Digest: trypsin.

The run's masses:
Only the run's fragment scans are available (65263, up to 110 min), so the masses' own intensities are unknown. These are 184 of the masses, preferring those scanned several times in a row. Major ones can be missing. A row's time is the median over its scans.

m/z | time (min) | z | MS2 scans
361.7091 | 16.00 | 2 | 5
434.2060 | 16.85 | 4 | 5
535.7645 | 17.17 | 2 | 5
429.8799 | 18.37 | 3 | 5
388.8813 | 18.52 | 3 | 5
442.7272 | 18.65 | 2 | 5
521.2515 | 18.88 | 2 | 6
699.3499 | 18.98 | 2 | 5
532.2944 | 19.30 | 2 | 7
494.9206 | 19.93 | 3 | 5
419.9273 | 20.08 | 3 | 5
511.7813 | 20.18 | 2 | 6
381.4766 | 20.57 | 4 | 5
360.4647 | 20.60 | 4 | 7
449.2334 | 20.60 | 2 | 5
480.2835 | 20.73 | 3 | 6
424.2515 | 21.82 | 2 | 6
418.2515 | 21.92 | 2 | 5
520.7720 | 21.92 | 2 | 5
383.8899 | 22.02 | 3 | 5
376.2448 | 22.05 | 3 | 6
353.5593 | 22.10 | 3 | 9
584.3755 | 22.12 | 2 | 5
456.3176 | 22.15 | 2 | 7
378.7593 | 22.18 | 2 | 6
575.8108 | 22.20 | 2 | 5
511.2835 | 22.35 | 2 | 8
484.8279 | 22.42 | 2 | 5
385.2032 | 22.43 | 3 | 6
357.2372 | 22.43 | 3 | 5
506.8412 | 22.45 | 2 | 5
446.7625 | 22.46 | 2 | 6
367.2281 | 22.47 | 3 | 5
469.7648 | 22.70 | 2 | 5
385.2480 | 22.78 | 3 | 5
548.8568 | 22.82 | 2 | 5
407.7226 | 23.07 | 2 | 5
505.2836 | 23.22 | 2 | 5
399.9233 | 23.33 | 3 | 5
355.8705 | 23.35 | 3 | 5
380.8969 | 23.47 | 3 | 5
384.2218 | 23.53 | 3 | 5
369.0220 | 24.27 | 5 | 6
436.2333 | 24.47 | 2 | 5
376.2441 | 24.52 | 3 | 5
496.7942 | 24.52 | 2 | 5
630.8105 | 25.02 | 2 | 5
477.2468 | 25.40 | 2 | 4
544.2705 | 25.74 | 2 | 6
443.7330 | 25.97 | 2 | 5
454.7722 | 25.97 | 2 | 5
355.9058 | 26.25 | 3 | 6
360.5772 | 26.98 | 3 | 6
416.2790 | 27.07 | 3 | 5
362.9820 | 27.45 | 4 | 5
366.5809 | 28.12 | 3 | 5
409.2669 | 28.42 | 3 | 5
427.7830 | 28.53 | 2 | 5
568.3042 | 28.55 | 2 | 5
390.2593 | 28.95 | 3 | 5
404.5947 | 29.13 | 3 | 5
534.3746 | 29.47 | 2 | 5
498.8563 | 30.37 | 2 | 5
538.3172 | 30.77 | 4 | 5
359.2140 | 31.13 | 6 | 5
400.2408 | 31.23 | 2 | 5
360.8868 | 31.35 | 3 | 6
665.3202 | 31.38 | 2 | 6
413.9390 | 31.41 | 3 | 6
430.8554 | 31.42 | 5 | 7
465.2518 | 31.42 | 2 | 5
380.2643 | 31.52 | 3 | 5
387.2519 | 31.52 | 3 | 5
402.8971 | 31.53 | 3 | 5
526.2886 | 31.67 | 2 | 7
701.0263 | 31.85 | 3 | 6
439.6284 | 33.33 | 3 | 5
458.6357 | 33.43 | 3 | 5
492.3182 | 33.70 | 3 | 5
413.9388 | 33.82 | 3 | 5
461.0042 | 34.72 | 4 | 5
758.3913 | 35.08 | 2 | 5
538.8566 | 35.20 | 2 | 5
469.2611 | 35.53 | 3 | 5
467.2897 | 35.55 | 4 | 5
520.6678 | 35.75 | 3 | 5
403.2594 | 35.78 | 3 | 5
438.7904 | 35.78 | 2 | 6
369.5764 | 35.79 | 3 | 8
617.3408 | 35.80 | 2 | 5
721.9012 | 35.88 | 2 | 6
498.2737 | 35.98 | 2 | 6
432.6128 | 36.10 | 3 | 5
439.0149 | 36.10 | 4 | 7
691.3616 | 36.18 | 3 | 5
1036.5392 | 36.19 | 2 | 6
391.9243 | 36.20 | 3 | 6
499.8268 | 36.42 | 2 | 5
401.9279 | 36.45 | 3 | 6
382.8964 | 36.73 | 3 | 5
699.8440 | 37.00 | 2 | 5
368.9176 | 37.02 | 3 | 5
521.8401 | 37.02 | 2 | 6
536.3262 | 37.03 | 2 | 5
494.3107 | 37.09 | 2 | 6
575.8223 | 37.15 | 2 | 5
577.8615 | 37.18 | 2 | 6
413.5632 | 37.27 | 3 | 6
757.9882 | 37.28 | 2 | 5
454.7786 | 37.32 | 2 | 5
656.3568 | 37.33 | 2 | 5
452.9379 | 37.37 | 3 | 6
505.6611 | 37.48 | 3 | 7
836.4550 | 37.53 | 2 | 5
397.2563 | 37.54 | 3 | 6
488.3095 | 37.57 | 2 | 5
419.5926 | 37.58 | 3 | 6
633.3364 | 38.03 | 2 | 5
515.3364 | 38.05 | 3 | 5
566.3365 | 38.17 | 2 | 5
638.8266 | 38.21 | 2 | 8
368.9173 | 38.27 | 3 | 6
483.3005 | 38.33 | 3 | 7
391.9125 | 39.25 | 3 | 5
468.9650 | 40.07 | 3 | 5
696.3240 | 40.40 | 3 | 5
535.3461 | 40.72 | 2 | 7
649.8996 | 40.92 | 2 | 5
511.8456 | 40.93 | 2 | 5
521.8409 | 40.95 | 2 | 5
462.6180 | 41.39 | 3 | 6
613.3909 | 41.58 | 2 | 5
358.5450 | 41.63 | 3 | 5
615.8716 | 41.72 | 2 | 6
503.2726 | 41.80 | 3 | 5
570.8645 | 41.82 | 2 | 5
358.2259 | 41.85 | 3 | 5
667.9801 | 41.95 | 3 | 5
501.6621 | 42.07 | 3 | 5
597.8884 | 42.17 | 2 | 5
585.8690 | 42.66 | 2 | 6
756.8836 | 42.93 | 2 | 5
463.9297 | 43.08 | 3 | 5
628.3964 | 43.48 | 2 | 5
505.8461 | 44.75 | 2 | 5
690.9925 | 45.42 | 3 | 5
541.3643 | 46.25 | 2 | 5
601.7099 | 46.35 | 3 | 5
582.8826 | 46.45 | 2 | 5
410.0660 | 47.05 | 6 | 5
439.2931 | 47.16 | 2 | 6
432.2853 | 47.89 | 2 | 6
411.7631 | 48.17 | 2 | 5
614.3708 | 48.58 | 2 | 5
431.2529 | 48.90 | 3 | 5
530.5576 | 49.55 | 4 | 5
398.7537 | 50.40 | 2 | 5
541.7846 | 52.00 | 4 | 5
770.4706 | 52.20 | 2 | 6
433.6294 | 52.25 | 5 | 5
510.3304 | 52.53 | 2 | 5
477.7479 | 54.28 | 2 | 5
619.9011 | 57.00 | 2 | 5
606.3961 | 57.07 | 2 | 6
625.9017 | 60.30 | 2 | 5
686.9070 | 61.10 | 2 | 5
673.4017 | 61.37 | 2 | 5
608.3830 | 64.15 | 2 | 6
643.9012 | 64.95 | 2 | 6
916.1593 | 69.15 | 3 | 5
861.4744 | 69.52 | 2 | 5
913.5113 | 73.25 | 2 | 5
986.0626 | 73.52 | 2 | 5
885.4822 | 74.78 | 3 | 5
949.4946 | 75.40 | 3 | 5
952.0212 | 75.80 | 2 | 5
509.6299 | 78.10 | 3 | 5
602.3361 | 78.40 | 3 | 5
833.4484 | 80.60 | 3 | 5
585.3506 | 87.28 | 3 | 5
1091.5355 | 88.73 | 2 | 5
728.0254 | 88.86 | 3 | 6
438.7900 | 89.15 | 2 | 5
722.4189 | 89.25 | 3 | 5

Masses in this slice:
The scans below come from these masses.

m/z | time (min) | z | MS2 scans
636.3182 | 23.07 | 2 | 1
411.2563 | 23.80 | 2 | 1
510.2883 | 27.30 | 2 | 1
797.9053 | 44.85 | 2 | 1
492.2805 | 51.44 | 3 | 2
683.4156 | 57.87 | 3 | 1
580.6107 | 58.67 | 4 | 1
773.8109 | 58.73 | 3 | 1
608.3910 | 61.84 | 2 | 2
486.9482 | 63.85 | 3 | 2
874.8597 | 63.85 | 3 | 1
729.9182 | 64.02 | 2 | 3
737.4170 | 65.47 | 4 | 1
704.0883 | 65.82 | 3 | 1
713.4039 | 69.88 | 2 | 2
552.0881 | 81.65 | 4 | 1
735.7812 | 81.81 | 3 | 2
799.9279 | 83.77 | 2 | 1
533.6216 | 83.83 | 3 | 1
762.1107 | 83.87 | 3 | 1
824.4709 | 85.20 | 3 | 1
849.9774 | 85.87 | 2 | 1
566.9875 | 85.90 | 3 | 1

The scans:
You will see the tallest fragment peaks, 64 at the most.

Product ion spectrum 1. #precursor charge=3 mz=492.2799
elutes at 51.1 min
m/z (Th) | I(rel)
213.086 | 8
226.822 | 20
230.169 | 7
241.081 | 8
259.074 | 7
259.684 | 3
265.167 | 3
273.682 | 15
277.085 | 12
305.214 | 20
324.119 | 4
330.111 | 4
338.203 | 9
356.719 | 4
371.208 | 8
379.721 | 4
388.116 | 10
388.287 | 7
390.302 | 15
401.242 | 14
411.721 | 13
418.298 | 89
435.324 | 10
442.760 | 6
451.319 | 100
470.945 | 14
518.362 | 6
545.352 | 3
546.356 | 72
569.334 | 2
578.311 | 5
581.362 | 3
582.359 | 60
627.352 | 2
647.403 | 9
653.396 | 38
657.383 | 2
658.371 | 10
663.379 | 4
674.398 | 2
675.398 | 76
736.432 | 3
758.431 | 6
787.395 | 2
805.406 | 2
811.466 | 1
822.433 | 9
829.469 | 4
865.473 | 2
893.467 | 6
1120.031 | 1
Annotation: 451.319 [y1 +K[TMTpro]], 582.359 [y2 +M], 653.396 [y3 +A], 418.298 [b1 +[TMTpro]-L], 546.356 [b2 +Q], 675.398 [b3 +E], 822.433 [b4 +M[Oxidation]], 893.467 [b5 +A], 736.432 [y4-CH4SO], 657.383 [b3-H2O], 658.371 [b3-NH3], 758.431 [b4-CH4SO], 805.406 [b4-NH3], 829.469 [b5-CH4SO], 390.302 [a1], 518.362 [a2], 647.403 [a3], 865.473 [a5], 470.945 [precursor-CH4SO+++], 259.074 [int(EM[Oxidation]-H2O)], 277.085 [int(EM[Oxidation])], 305.214 [whole tag]
Interpretation: [TMTpro]-LQEM[Oxidation]AMK[TMTpro]
Estimated probability: 0.99
Not ruled out: n/a

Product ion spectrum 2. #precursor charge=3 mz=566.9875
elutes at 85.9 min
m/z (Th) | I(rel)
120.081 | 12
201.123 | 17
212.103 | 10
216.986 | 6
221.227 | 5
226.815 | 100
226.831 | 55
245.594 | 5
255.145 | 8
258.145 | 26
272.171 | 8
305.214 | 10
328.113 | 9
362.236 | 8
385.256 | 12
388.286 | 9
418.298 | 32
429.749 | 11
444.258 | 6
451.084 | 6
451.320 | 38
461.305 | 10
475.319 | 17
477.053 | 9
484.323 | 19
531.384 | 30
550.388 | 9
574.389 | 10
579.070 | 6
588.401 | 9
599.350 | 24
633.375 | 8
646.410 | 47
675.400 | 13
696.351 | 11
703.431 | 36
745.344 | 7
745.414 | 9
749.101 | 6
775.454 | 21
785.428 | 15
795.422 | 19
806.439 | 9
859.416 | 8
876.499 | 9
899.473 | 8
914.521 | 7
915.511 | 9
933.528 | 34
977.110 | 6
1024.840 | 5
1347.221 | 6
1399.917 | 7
Annotation: 272.171 [y2 +PR], 385.256 [y3 +L], 484.323 [y4 +V], 599.350 [y5 +D], 785.428 [y6 +W], 899.473 [y7 +N], 362.236 [b1 +[TMTpro]-G], 475.319 [b2 +L], 588.401 [b3 +L], 703.431 [b4 +D], 914.521 [b6 +PN], 255.145 [y2-NH3], 305.214 [whole tag]
Interpretation: [TMTpro]-GLLDPNWDVLPR
Estimated probability: 0.99
Not ruled out: n/a

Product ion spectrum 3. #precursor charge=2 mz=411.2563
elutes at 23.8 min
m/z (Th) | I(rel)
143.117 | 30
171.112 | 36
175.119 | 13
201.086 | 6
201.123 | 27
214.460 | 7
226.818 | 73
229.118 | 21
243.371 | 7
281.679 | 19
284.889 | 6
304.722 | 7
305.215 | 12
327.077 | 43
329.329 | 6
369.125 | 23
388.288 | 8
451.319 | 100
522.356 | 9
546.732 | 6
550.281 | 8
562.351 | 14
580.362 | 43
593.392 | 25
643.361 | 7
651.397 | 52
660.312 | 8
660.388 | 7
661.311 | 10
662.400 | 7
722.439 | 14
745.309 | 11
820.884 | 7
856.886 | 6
Annotation: none
Interpretation: unassigned

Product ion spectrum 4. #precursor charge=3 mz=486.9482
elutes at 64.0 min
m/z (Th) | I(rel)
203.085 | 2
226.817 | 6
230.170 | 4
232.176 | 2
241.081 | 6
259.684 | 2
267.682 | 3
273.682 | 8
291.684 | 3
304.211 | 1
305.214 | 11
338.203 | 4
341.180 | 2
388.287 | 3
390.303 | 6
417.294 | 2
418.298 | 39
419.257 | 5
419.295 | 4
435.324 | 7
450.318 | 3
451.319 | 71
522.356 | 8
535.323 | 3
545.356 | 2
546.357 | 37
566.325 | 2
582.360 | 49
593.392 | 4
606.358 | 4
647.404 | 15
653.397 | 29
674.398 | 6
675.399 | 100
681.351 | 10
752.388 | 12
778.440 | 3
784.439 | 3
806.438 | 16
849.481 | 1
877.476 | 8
Compared with scan 1, this peptide measures about 16.00 Da lighter. Shared peaks include scan 1's b1, b2, b3, y1, y2 and y3. Shifted by that mass: scan 1's b4 to 806.438, b5 to 877.476.
Annotation: 451.319 [y1 +K[TMTpro]], 582.360 [y2 +M], 291.684 [y2++], 653.397 [y3 +A], 784.439 [y4 +M], 418.298 [b1 +[TMTpro]-L], 546.357 [b2 +Q], 675.399 [b3 +E], 806.438 [b4 +M], 877.476 [b5 +A], 390.303 [a1], 647.404 [a3], 778.440 [a4], 849.481 [a5], 203.085 [int(MA)], 305.214 [whole tag]
Interpretation: [TMTpro]-LQEMAMK[TMTpro]
Estimated probability: 0.99
Not ruled out: n/a

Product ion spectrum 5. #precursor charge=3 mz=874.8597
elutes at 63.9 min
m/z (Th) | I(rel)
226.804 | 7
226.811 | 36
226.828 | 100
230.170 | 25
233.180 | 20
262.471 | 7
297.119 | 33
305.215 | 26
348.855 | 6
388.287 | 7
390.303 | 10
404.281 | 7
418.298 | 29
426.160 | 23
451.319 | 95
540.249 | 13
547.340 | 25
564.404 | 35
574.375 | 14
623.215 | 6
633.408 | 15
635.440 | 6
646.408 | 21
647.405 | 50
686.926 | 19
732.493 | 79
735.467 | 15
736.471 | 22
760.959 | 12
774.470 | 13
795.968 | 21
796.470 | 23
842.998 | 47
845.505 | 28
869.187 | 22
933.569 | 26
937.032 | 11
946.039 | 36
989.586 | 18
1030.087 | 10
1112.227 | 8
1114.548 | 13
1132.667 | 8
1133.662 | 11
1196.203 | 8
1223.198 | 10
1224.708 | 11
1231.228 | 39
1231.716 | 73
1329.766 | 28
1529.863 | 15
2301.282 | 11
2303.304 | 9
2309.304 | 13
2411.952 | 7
Annotation: 451.319 [y1 +K[TMTpro]], 564.404 [y2 +L], 635.440 [y3 +A], 732.493 [y4 +P], 933.569 [y6 +SN], 1329.766 [y10], 418.298 [b1 +[TMTpro]-I], 547.340 [b2 +E], 646.408 [b3 +V], 774.470 [b5 +GA], 647.405 [b7++ +SK[TMTpro]], 795.968 [b10++ +PEA], 845.505 [b11++ +V], 946.039 [b13++ +SN], 1030.087 [b15++ +PA], 686.926 [b8-H2O++], 937.032 [b13-H2O++], 390.303 [a1], 869.187 [precursor-NH3+++], 305.215 [whole tag], 796.470 [b10++ iso1]
Interpretation: [TMTpro]-IEVGASK[TMTpro]PEAVSNPALK[TMTpro]
Estimated probability: 0.99
Not ruled out: n/a

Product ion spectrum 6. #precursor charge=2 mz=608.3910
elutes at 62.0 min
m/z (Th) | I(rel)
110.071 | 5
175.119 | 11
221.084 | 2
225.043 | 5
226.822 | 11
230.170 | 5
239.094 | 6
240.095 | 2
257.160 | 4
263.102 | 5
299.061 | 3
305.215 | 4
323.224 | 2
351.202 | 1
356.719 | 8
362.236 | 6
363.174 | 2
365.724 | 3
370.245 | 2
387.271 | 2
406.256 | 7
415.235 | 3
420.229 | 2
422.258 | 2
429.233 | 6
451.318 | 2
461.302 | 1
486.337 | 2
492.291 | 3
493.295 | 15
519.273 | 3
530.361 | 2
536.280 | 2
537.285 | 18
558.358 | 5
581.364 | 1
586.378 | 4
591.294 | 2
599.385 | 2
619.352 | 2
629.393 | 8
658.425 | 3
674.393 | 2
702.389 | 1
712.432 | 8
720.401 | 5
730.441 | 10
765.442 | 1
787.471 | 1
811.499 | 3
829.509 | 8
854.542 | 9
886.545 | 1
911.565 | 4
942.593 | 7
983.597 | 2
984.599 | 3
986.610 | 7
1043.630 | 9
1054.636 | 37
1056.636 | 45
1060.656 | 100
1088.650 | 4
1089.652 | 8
Annotation: 175.119 [y1 +R], 387.271 [y3 +LV], 486.337 [y4 +V], 658.425 [y6 +AT], 854.542 [y8 +PV], 362.236 [b1 +[TMTpro]-G], 558.358 [b3 +PV], 629.393 [b4 +A], 730.441 [b5 +T], 829.509 [b6 +V], 942.593 [b7 +L], 257.160 [y2-NH3], 370.245 [y3-NH3], 712.432 [b5-H2O], 811.499 [b6-H2O], 530.361 [a3], 599.385 [precursor-H2O++], 305.215 [whole tag]
Interpretation: [TMTpro]-GPVATVLVR
Estimated probability: 0.99
Not ruled out: n/a

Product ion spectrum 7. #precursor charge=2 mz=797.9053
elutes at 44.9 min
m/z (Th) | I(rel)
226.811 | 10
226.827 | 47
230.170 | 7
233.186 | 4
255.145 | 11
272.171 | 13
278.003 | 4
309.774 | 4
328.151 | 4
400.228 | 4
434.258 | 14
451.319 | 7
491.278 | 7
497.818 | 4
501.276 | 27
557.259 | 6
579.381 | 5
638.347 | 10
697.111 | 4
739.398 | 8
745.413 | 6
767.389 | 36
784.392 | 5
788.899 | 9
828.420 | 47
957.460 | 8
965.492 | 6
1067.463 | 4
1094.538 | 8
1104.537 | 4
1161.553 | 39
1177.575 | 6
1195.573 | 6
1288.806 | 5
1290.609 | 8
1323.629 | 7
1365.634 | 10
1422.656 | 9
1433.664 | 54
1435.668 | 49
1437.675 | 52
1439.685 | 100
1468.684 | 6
Annotation: 272.171 [y2 +PR], 400.228 [y3 +Q], 501.276 [y4 +T], 828.420 [y7 +PTE], 957.460 [y8 +Q[Deamidated]], 1104.537 [y9 +F], 1161.553 [y10 +G], 434.258 [b1 +[TMTpro]-E], 491.278 [b2 +G], 638.347 [b3 +F], 767.389 [b4 +Q[Deamidated]], 965.492 [b6 +PT], 1094.538 [b7 +E], 1195.573 [b8 +T], 1323.629 [b9 +Q], 255.145 [y2-NH3], 1177.575 [b8-H2O], 739.398 [a4], 788.899 [precursor-H2O++], 328.151 [int(Q[Deamidated]PT)], 557.259 [int(PTETQ)]
Interpretation: [TMTpro]-EGFQ[Deamidated]PTETQPR
Estimated probability: 0.99
Not ruled out: n/a

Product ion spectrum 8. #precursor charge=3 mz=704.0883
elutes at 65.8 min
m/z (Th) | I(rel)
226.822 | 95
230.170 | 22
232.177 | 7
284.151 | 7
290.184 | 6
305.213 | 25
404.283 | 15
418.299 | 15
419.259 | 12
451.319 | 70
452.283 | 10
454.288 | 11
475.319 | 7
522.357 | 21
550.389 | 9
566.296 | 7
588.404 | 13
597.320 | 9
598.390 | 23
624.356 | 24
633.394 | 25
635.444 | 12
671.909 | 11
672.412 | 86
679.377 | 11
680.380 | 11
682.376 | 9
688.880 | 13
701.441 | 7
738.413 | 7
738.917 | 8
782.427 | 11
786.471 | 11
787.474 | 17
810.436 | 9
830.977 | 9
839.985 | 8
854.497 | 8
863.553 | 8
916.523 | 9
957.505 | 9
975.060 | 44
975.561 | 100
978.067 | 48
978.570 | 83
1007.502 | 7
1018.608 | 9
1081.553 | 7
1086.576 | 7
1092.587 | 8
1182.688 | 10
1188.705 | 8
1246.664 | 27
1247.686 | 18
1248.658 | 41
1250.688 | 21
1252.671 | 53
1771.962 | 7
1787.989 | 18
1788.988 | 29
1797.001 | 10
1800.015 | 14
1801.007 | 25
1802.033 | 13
Annotation: 451.319 [y1 +K[TMTpro]], 522.357 [y2 +A], 635.444 [y3 +L], 863.553 [y5 +EV], 978.570 [y6 +D], 404.283 [b1 +[TMTpro]-V], 475.319 [b2 +A], 588.404 [b3 +L], 454.288 [b5++ +YR], 624.356 [b8++ +QPD], 688.880 [b9++ +E], 738.413 [b10++ +V], 1018.608 [b6-NH3], 305.213 [whole tag], 738.917 [b10++ iso1]
Interpretation: [TMTpro]-VALYRQPDEVLAK[TMTpro]
Estimated probability: 0.99
Not ruled out: n/a

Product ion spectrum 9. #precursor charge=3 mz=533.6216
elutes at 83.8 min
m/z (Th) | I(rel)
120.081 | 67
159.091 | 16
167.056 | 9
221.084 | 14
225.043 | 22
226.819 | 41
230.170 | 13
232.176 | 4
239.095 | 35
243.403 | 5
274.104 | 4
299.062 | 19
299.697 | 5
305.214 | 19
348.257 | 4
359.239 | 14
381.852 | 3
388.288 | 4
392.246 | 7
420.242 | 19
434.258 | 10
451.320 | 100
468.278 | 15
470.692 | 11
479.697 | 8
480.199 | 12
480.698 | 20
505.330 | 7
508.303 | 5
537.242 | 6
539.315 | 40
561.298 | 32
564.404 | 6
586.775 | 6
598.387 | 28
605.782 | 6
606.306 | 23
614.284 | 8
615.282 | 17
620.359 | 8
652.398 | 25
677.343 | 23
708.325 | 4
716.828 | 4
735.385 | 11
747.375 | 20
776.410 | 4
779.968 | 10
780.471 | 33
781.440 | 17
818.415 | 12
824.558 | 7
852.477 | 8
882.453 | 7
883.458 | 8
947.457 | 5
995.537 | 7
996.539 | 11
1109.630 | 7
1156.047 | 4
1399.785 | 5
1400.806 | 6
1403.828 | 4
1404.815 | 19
Annotation: 359.239 [y3 +ALR], 561.298 [y5 +SD], 747.375 [y6 +W], 818.415 [y7 +A], 947.457 [y8 +E], 468.278 [b1 +[TMTpro]-Y], 539.315 [b2 +A], 652.398 [b3 +L], 781.440 [b4 +E], 852.477 [b5 +A], 274.104 [int(SDA)], 159.091 [imm. W], 305.214 [whole tag]
Interpretation: [TMTpro]-YALEAWSDALR
Estimated probability: 0.99
Not ruled out: n/a

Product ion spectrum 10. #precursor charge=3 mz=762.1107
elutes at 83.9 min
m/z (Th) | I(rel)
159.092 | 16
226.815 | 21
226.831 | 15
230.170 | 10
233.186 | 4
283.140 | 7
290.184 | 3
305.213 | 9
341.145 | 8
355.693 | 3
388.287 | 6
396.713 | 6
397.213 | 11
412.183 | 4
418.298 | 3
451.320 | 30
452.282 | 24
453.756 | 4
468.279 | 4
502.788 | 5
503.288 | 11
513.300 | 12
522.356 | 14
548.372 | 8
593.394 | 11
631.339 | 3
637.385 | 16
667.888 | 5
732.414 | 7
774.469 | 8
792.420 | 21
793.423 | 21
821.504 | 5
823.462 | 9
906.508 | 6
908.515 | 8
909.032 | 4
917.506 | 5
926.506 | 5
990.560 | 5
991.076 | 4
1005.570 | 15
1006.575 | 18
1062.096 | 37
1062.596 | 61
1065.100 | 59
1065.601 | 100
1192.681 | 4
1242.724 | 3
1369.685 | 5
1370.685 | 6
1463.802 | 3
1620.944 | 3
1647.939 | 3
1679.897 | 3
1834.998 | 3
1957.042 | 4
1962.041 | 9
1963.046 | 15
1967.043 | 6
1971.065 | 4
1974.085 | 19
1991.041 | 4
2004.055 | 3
Annotation: 451.320 [y1 +K[TMTpro]], 637.385 [y3 +GE], 821.504 [y5 +AL], 1192.681 [y8 +IEE], 909.032 [y13++], 468.279 [b1 +[TMTpro]-Y], 823.462 [b4 +NQL], 667.888 [b8++], 1463.802 [b9 +E], 732.414 [b9++], 1647.939 [b11 +AL], 917.506 [b13++ +GE], 305.213 [whole tag]
Interpretation: [TMTpro]-YNQLIRIEEALGEK[TMTpro]
Estimated probability: 0.90
Not ruled out: n/a

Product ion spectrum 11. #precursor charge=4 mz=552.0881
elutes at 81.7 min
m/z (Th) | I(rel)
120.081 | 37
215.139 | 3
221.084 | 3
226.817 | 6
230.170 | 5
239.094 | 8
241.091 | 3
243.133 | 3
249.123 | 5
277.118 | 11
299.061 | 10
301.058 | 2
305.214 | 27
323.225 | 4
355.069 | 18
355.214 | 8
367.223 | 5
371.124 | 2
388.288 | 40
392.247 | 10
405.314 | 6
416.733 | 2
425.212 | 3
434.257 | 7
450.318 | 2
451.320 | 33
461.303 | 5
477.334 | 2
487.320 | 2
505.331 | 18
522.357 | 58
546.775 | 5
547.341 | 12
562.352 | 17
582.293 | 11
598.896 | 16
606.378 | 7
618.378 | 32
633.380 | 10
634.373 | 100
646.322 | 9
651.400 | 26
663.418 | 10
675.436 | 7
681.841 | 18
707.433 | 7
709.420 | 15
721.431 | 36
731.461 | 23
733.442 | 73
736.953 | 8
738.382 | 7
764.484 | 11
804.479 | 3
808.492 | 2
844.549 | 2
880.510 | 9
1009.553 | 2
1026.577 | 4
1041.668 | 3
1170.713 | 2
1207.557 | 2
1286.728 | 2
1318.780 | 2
Annotation: 451.320 [y1 +K[TMTpro]], 522.357 [y2 +A], 651.400 [y3 +E], 764.484 [y4 +L], 598.896 [y5++ +K[TMTpro]], 663.418 [y6++ +E], 736.953 [y7++ +F], 392.247 [b1 +[TMTpro]-S], 505.331 [b2 +L], 634.373 [b3 +E], 733.442 [b4 +V], 880.510 [b5 +F], 1009.553 [b6 +E], 721.431 [b7++ +K[TMTpro]], 487.320 [b2-H2O], 477.334 [a2], 606.378 [a3], 215.139 [int(LE-CO)], 243.133 [int(LE)], 249.123 [int(FE-CO)], 277.118 [int(FE)], 562.352 [int(EK[TMTpro])], 675.436 [int(EK[TMTpro]L)], 709.420 [int(FEK[TMTpro])], 804.479 [int(EK[TMTpro]LE)], 808.492 [int(VFEK[TMTpro])], 120.081 [imm. F], 305.214 [whole tag]
Interpretation: [TMTpro]-SLEVFEK[TMTpro]LEAK[TMTpro]
Estimated probability: 0.99
Not ruled out: n/a

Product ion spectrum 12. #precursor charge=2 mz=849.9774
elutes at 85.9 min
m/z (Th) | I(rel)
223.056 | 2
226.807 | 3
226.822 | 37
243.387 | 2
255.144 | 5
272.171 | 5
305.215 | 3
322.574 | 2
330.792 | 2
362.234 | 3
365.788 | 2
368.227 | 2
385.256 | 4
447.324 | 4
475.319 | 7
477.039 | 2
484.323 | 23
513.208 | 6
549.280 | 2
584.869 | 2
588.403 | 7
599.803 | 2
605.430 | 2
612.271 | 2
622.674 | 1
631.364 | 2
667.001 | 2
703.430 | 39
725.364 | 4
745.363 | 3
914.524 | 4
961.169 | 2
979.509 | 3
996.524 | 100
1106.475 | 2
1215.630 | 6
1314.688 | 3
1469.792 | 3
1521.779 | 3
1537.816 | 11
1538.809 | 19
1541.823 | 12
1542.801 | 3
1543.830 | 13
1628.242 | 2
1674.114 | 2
The same neutral mass as scan 2, in a different charge state and at about the same time. Shared peaks include that scan's b1, b2, b3, b4, b6, y2, y3 and y4.
Annotation: 272.171 [y2 +PR], 385.256 [y3 +L], 484.323 [y4 +V], 996.524 [y8], 362.234 [b1 +[TMTpro]-G], 475.319 [b2 +L], 588.403 [b3 +L], 703.430 [b4 +D], 914.524 [b6 +PN], 1215.630 [b8 +WD], 1314.688 [b9 +V], 255.144 [y2-NH3], 368.227 [y3-NH3], 447.324 [a2], 513.208 [int(DPNW)], 725.364 [int(PNWDVL)], 305.215 [whole tag]
Interpretation: [TMTpro]-GLLDPNWDVLPR
Estimated probability: 0.99
Not ruled out: n/a

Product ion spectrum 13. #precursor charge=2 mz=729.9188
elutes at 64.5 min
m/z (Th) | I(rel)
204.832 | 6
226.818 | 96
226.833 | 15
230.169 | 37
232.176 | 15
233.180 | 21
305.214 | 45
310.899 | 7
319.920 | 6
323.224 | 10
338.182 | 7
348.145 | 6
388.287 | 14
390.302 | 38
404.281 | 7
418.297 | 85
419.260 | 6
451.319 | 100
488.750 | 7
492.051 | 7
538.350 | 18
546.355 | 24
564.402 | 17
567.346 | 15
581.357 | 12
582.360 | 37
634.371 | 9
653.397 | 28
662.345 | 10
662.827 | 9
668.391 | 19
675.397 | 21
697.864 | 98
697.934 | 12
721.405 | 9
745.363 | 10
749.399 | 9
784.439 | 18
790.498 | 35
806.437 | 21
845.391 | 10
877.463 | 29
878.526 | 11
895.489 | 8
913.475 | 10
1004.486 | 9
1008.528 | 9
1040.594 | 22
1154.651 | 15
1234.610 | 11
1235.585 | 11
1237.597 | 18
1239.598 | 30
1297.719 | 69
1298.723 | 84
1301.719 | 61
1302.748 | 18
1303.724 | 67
The same neutral mass as scan 4, in a different charge state and at about the same time. Recurring here: scan 4's b2, b3, b4, b5, y1, y2, y3 and y4.
Annotation: 451.319 [y1 +K[TMTpro]], 582.360 [y2 +M], 653.397 [y3 +A], 784.439 [y4 +M], 913.475 [y5 +E], 418.297 [b1 +[TMTpro]-L], 546.355 [b2 +Q], 675.397 [b3 +E], 806.437 [b4 +M], 877.463 [b5 +A], 1008.528 [b6 +M], 390.302 [a1], 721.405 [precursor-NH3++], 305.214 [whole tag]
Interpretation: [TMTpro]-LQEMAMK[TMTpro]
Estimated probability: 0.99
Not ruled out: n/a

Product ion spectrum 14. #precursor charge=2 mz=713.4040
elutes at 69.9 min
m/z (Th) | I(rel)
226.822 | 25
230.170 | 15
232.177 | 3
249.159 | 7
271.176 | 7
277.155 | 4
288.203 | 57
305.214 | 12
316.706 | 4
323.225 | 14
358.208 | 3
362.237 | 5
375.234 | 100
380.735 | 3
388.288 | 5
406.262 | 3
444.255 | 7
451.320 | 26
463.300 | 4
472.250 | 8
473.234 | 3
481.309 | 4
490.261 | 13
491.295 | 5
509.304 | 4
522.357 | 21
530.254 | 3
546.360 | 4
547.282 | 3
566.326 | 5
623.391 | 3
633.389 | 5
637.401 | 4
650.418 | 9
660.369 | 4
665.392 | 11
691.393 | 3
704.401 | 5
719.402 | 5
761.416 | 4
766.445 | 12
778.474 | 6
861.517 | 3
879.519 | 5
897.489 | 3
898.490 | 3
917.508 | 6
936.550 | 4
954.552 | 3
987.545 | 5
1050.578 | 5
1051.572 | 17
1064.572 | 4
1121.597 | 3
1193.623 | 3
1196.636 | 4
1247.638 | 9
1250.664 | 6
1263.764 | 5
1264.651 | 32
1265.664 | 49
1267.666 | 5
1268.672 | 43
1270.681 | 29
Annotation: 288.203 [y2 +LR], 375.234 [y3 +S], 490.261 [y4 +N[Deamidated]], 547.282 [y5 +G], 660.369 [y6 +L], 761.416 [y7 +T], 917.508 [y9 +GV], 1064.572 [y10 +F], 362.237 [b1 +[TMTpro]-G], 509.304 [b2 +F], 566.326 [b3 +G], 665.392 [b4 +V], 766.445 [b5 +T], 879.519 [b6 +L], 936.550 [b7 +G], 1051.572 [b8 +N[Deamidated]], 271.176 [y2-NH3], 358.208 [y3-NH3], 472.250 [y4-H2O], 473.234 [y4-NH3], 530.254 [y5-NH3], 491.295 [b2-H2O], 861.517 [b6-H2O], 481.309 [a2], 637.401 [a4], 704.401 [precursor-H2O++], 305.214 [whole tag]
Interpretation: [TMTpro]-GFGVTLGN[Deamidated]SLR
Estimated probability: 0.99
Not ruled out: n/a

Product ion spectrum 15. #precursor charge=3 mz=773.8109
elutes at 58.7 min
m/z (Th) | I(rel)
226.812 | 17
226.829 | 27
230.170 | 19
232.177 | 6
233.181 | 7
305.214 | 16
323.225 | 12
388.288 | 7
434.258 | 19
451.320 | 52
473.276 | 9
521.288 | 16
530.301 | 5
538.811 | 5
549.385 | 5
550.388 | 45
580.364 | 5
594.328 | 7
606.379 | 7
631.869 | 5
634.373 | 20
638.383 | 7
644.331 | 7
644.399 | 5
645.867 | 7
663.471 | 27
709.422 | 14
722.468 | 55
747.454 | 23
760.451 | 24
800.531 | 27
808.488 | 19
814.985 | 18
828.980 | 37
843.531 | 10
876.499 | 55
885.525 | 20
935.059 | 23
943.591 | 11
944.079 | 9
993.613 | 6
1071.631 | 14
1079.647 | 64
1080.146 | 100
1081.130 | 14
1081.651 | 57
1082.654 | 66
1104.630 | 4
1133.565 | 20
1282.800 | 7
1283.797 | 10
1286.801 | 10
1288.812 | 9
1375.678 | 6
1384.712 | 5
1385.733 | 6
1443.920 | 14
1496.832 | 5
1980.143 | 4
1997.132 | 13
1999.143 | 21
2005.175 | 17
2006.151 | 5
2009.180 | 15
Annotation: 451.320 [y1 +K[TMTpro]], 550.388 [y2 +V], 663.471 [y3 +I], 800.531 [y4 +H], 1443.920 [y7 +PNK[TMTpro]], 722.468 [y7++], 843.531 [y9++ +LE], 943.591 [y11++ +SI], 434.258 [b1 +[TMTpro]-E], 521.288 [b2 +S], 634.373 [b3 +I], 747.454 [b4 +L], 876.499 [b5 +E], 760.451 [b8++ +PNK[TMTpro]], 828.980 [b9++ +H], 885.525 [b10++ +I], 935.059 [b11++ +V], 606.379 [a3], 993.613 [int(PNK[TMTpro]HIV)], 305.214 [whole tag]
Interpretation: [TMTpro]-ESILEPNK[TMTpro]HIVK[TMTpro]
Estimated probability: 0.99
Not ruled out: n/a

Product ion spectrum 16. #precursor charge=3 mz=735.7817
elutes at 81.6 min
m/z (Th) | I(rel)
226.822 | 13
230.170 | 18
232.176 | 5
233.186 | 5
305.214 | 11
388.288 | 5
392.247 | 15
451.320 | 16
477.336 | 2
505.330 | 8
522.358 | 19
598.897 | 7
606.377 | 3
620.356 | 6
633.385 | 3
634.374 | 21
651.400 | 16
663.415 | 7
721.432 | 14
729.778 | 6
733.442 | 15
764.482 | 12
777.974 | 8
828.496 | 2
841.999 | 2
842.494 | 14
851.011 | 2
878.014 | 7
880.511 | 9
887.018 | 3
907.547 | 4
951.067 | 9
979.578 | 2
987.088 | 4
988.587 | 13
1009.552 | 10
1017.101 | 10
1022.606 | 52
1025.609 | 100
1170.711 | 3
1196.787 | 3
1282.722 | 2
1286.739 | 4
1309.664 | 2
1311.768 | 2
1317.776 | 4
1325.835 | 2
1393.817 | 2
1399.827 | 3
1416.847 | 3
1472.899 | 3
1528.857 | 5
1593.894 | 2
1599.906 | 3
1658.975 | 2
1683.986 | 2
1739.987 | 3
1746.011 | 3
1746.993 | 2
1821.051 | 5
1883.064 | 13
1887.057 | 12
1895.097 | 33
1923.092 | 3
Same neutral mass as scan 11, in a different charge state and at about the same time. Recurring here: that scan's b6, b7++, y1, y2, y3, y4, y5++ and y6++.
Annotation: 451.320 [y1 +K[TMTpro]], 522.358 [y2 +A], 651.400 [y3 +E], 764.482 [y4 +L], 1196.787 [y5 +K[TMTpro]], 598.897 [y5++], 1325.835 [y6 +E], 663.415 [y6++], 1472.899 [y7 +F], 851.011 [y9++ +EV], 907.547 [y10++ +L], 392.247 [b1 +[TMTpro]-S], 505.330 [b2 +L], 634.374 [b3 +E], 733.442 [b4 +V], 880.511 [b5 +F], 1009.552 [b6 +E], 721.432 [b7++ +K[TMTpro]], 777.974 [b8++ +L], 1683.986 [b9 +E], 842.494 [b9++], 878.014 [b10++ +A], 633.385 [y3-H2O], 841.999 [y9-H2O++], 477.336 [a2], 606.377 [a3], 729.778 [precursor-H2O+++], 305.214 [whole tag]
Interpretation: [TMTpro]-SLEVFEK[TMTpro]LEAK[TMTpro]
Estimated probability: 0.99
Not ruled out: n/a

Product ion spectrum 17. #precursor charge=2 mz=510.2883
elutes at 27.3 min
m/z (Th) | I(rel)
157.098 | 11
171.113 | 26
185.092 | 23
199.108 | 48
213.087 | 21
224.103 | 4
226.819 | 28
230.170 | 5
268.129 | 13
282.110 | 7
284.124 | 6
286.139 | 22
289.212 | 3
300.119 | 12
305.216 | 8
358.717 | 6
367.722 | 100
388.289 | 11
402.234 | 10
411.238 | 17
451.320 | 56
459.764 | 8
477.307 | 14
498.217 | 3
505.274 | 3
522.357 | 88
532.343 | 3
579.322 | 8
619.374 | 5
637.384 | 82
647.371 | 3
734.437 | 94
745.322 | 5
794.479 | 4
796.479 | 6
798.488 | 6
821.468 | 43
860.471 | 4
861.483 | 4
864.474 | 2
Annotation: 451.320 [y1 +K[TMTpro]], 522.357 [y2 +A], 637.384 [y3 +D], 734.437 [y4 +P], 367.722 [y4++], 821.468 [y5 +S], 411.238 [y5++], 459.764 [y6++ +P], 199.108 [b2 +TP], 286.139 [b3 +S], 498.217 [b5 +PD], 619.374 [y3-H2O], 358.717 [y4-H2O++], 402.234 [y5-H2O++], 268.129 [b3-H2O], 171.113 [a2], 157.098 [int(PS-CO)], 185.092 [int(PS)], 213.087 [int(PD)], 282.110 [int(SPD-H2O)], 284.124 [int(PDA)], 300.119 [int(SPD)], 305.216 [whole tag]
Interpretation: TPSPDAK[TMTpro]
Estimated probability: 0.99
Not ruled out: n/a

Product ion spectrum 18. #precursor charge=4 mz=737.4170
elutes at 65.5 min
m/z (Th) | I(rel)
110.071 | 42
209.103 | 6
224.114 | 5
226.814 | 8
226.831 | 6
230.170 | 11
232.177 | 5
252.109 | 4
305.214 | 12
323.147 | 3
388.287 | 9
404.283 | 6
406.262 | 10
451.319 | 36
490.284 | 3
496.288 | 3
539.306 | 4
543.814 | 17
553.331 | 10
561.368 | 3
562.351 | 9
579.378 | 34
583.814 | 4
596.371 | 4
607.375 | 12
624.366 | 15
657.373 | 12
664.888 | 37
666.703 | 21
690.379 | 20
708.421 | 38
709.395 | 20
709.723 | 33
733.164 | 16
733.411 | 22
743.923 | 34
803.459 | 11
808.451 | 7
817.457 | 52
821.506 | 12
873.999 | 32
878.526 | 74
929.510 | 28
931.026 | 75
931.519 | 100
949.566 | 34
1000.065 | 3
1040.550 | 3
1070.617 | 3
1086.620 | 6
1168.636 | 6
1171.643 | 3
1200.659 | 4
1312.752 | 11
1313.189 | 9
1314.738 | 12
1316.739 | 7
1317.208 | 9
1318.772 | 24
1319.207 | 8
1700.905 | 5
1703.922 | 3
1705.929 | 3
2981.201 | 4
Annotation: 451.319 [y1 +K[TMTpro]], 579.378 [y2 +Q], 708.421 [y3 +E], 821.506 [y4 +L], 878.526 [y5 +G], 949.566 [y6 +A], 1086.620 [y7 +H], 543.814 [y7++], 1200.659 [y8 +N], 657.373 [y9++ +I], 406.262 [b1 +[TMTpro]-T], 553.331 [b2 +F], 607.375 [b5++ +VEK[TMTpro]], 664.888 [b6++ +D], 743.923 [b8++ +GT], 817.457 [b9++ +F], 873.999 [b10++ +I], 931.026 [b11++ +N], 666.703 [b12+++ +H], 690.379 [b13+++ +A], 709.395 [b14+++ +G], 561.368 [y2-H2O], 562.351 [y2-NH3], 808.451 [b9-H2O++], 733.164 [precursor-NH3++++], 209.103 [int(HA)], 224.114 [int(NH-CO)], 252.109 [int(NH)], 323.147 [int(NHA)], 110.071 [imm. H], 305.214 [whole tag], 733.411 [precursor-NH3++++ iso1]
Interpretation: [TMTpro]-TFVEK[TMTpro]DGTFINHAGLEQK[TMTpro]
Estimated probability: 0.99
Not ruled out: n/a

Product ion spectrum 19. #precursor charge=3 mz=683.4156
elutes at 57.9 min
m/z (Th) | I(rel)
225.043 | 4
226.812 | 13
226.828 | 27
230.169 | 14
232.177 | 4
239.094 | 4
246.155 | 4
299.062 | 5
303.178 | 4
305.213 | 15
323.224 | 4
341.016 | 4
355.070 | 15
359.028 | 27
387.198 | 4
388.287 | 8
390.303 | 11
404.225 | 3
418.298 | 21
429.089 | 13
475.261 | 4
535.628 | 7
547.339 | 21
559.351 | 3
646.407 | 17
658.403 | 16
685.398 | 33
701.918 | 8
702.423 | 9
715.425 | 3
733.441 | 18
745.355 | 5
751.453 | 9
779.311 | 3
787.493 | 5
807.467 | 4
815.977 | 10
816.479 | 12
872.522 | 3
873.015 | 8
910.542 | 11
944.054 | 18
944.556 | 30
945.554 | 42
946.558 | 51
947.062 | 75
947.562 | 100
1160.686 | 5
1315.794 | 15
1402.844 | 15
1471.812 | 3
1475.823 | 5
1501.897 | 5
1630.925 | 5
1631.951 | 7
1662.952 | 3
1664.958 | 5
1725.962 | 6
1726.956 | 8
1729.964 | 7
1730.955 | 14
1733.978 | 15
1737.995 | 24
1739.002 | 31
Annotation: 303.178 [y2 +QR], 404.225 [y3 +T], 475.261 [y4 +A], 685.398 [y6 +PL], 559.351 [y7++ +K[TMTpro]], 1315.794 [y9 +PT], 658.403 [y9++], 1402.844 [y10 +S], 701.918 [y10++], 1501.897 [y11 +V], 751.453 [y11++], 1630.925 [y12 +Q[Deamidated]], 815.977 [y12++], 418.298 [b1 +[TMTpro]-I], 547.339 [b2 +Q[Deamidated]], 646.407 [b3 +V], 733.441 [b4 +S], 787.493 [b9++], 387.198 [y3-NH3], 807.467 [y12-NH3++], 715.425 [b4-H2O], 390.303 [a1], 305.213 [whole tag], 702.423 [y10++ iso1], 816.479 [y12++ iso1]
Interpretation: [TMTpro]-IQ[Deamidated]VSPTK[TMTpro]PLATQR
Estimated probability: 0.99
Not ruled out: n/a

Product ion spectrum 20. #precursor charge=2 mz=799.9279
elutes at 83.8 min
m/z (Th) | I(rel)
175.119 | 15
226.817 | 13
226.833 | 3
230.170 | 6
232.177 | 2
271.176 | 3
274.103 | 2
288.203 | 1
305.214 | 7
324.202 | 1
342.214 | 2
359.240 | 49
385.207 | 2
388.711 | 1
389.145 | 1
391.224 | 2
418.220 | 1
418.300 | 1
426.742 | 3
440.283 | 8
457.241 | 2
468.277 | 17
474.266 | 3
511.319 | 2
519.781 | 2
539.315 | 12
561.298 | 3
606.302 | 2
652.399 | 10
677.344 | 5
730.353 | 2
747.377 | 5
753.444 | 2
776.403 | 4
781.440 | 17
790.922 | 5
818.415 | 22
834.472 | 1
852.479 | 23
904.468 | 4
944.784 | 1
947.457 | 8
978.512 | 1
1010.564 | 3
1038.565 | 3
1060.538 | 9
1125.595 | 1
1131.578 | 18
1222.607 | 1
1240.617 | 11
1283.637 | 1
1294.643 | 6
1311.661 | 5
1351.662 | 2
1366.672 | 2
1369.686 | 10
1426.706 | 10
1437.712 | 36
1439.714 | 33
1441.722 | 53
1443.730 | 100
Same neutral mass as scan 9, in a different charge state and at about the same time. Recurring here: scan 9's b3, b4, b5, y3, y5, y6, y7 and y8.
Annotation: 175.119 [y1 +R], 288.203 [y2 +L], 359.240 [y3 +A], 474.266 [y4 +D], 561.298 [y5 +S], 747.377 [y6 +W], 818.415 [y7 +A], 947.457 [y8 +E], 1060.538 [y9 +L], 1131.578 [y10 +A], 468.277 [b1 +[TMTpro]-Y], 539.315 [b2 +A], 652.399 [b3 +L], 781.440 [b4 +E], 852.479 [b5 +A], 1038.565 [b6 +W], 1125.595 [b7 +S], 1240.617 [b8 +D], 1311.661 [b9 +A], 271.176 [y2-NH3], 342.214 [y3-NH3], 457.241 [y4-NH3], 730.353 [y6-NH3], 834.472 [b5-H2O], 1222.607 [b8-H2O], 440.283 [a1], 511.319 [a2], 753.444 [a4], 1010.564 [a6], 790.922 [precursor-H2O++], 274.103 [int(SDA)], 385.207 [int(ALEA)], 389.145 [int(WSD)], 305.214 [whole tag]
Interpretation: [TMTpro]-YALEAWSDALR
Estimated probability: 0.99
Not ruled out: n/a

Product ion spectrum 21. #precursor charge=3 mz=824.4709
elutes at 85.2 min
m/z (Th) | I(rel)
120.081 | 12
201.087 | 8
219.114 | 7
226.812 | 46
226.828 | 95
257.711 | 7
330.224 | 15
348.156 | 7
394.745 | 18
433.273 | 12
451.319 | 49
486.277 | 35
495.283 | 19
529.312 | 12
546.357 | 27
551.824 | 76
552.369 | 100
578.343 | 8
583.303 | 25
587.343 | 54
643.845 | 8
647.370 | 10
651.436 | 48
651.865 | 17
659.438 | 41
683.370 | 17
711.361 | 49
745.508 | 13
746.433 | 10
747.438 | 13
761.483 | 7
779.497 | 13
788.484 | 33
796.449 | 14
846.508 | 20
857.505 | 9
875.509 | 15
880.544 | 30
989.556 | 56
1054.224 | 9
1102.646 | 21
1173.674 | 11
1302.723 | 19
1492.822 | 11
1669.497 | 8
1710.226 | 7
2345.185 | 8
Annotation: 451.319 [y1 +K[TMTpro]], 552.369 [y2 +T], 651.436 [y3 +V], 779.497 [y4 +Q], 880.544 [y5 +T], 433.273 [b1 +[TMTpro]-Q], 546.357 [b2 +L], 659.438 [b3 +I], 788.484 [b4 +E], 875.509 [b5 +S], 989.556 [b6 +N], 1102.646 [b7 +I], 1173.674 [b8 +A], 1302.723 [b9 +E], 761.483 [y4-H2O], 857.505 [b5-H2O], 201.087 [int(AE)], 219.114 [int(FA)], 348.156 [int(AEF)], 120.081 [imm. F]
Interpretation: [TMTpro]-QLIESNIAEFAATQVTK[TMTpro]
Estimated probability: 0.99
Not ruled out: n/a

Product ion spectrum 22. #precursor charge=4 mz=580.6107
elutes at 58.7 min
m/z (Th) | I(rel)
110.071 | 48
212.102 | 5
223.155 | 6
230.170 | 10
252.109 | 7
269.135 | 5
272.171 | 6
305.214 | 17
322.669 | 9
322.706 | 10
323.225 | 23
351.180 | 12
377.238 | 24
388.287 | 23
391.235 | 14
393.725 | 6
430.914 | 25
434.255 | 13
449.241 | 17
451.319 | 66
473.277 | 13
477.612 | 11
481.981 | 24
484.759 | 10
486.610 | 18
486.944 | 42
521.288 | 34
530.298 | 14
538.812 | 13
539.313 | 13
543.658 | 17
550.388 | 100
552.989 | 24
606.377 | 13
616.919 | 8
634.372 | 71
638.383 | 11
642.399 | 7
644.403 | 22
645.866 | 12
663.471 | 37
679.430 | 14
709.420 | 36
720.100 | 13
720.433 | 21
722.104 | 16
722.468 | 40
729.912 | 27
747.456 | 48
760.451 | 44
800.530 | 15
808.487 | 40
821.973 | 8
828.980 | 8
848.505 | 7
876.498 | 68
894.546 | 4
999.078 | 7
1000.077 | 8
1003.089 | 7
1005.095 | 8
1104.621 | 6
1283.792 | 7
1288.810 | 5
Same neutral mass as scan 15, at another charge and at about the same time. The peaks in common include that scan's b5, b8++, b9++, y1, y2, y3, y4 and y7++.
Annotation: 451.319 [y1 +K[TMTpro]], 550.388 [y2 +V], 663.471 [y3 +I], 800.530 [y4 +H], 616.919 [y5++ +K[TMTpro]], 722.468 [y7++ +PN], 481.981 [y7+++], 434.255 [b1 +[TMTpro]-E], 521.288 [b2 +S], 634.372 [b3 +I], 747.456 [b4 +L], 876.498 [b5 +E], 760.451 [b8++ +PNK[TMTpro]], 828.980 [b9++ +H], 552.989 [b9+++], 606.377 [a3], 848.505 [a5], 212.102 [int(PN)], 644.403 [int(PNK[TMTpro])], 894.546 [int(PNK[TMTpro]HI)], 110.071 [imm. H], 305.214 [whole tag]
Interpretation: [TMTpro]-ESILEPNK[TMTpro]HIVK[TMTpro]
Estimated probability: 0.99
Not ruled out: n/a

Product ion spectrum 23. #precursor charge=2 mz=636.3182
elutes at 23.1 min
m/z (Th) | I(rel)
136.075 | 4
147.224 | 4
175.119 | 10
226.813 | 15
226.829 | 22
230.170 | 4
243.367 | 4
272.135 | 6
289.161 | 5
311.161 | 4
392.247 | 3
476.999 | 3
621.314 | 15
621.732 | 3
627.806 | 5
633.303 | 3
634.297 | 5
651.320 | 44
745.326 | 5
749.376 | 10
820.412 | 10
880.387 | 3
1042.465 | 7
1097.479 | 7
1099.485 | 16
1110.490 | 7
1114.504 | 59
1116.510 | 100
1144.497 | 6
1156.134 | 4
Annotation: 175.119 [y1 +R], 289.161 [y2 +N], 651.320 [y5 +QAY], 880.387 [y7 +ND], 392.247 [b1 +[TMTpro]-S], 621.314 [b3 +ND], 749.376 [b4 +Q], 820.412 [b5 +A], 272.135 [y2-NH3], 634.297 [y5-NH3], 627.806 [precursor-NH3++], 136.075 [imm. Y]
Interpretation: [TMTpro]-SNDQAYNR
Estimated probability: 0.99
Not ruled out: n/a

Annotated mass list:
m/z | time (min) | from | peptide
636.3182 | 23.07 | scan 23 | [TMTpro]-SNDQAYNR
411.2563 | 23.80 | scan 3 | unlabelled
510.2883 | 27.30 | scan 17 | TPSPDAK[TMTpro]
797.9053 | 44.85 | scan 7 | [TMTpro]-EGFQ[Deamidated]PTETQPR
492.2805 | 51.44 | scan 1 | [TMTpro]-LQEM[Oxidation]AMK[TMTpro]
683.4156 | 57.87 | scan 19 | [TMTpro]-IQ[Deamidated]VSPTK[TMTpro]PLATQR
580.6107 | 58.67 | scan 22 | [TMTpro]-ESILEPNK[TMTpro]HIVK[TMTpro]
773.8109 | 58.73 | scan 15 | [TMTpro]-ESILEPNK[TMTpro]HIVK[TMTpro]
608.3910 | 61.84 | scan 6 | [TMTpro]-GPVATVLVR
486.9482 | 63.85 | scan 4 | [TMTpro]-LQEMAMK[TMTpro]
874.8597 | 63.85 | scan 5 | [TMTpro]-IEVGASK[TMTpro]PEAVSNPALK[TMTpro]
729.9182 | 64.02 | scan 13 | [TMTpro]-LQEMAMK[TMTpro]
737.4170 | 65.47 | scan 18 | [TMTpro]-TFVEK[TMTpro]DGTFINHAGLEQK[TMTpro]
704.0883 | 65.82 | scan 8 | [TMTpro]-VALYRQPDEVLAK[TMTpro]
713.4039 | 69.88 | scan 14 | [TMTpro]-GFGVTLGN[Deamidated]SLR
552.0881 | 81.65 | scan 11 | [TMTpro]-SLEVFEK[TMTpro]LEAK[TMTpro]
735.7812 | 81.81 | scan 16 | [TMTpro]-SLEVFEK[TMTpro]LEAK[TMTpro]
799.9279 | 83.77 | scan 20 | [TMTpro]-YALEAWSDALR
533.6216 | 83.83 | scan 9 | [TMTpro]-YALEAWSDALR
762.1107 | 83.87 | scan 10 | [TMTpro]-YNQLIRIEEALGEK[TMTpro]
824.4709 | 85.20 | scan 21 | [TMTpro]-QLIESNIAEFAATQVTK[TMTpro]
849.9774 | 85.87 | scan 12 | [TMTpro]-GLLDPNWDVLPR
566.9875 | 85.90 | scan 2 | [TMTpro]-GLLDPNWDVLPR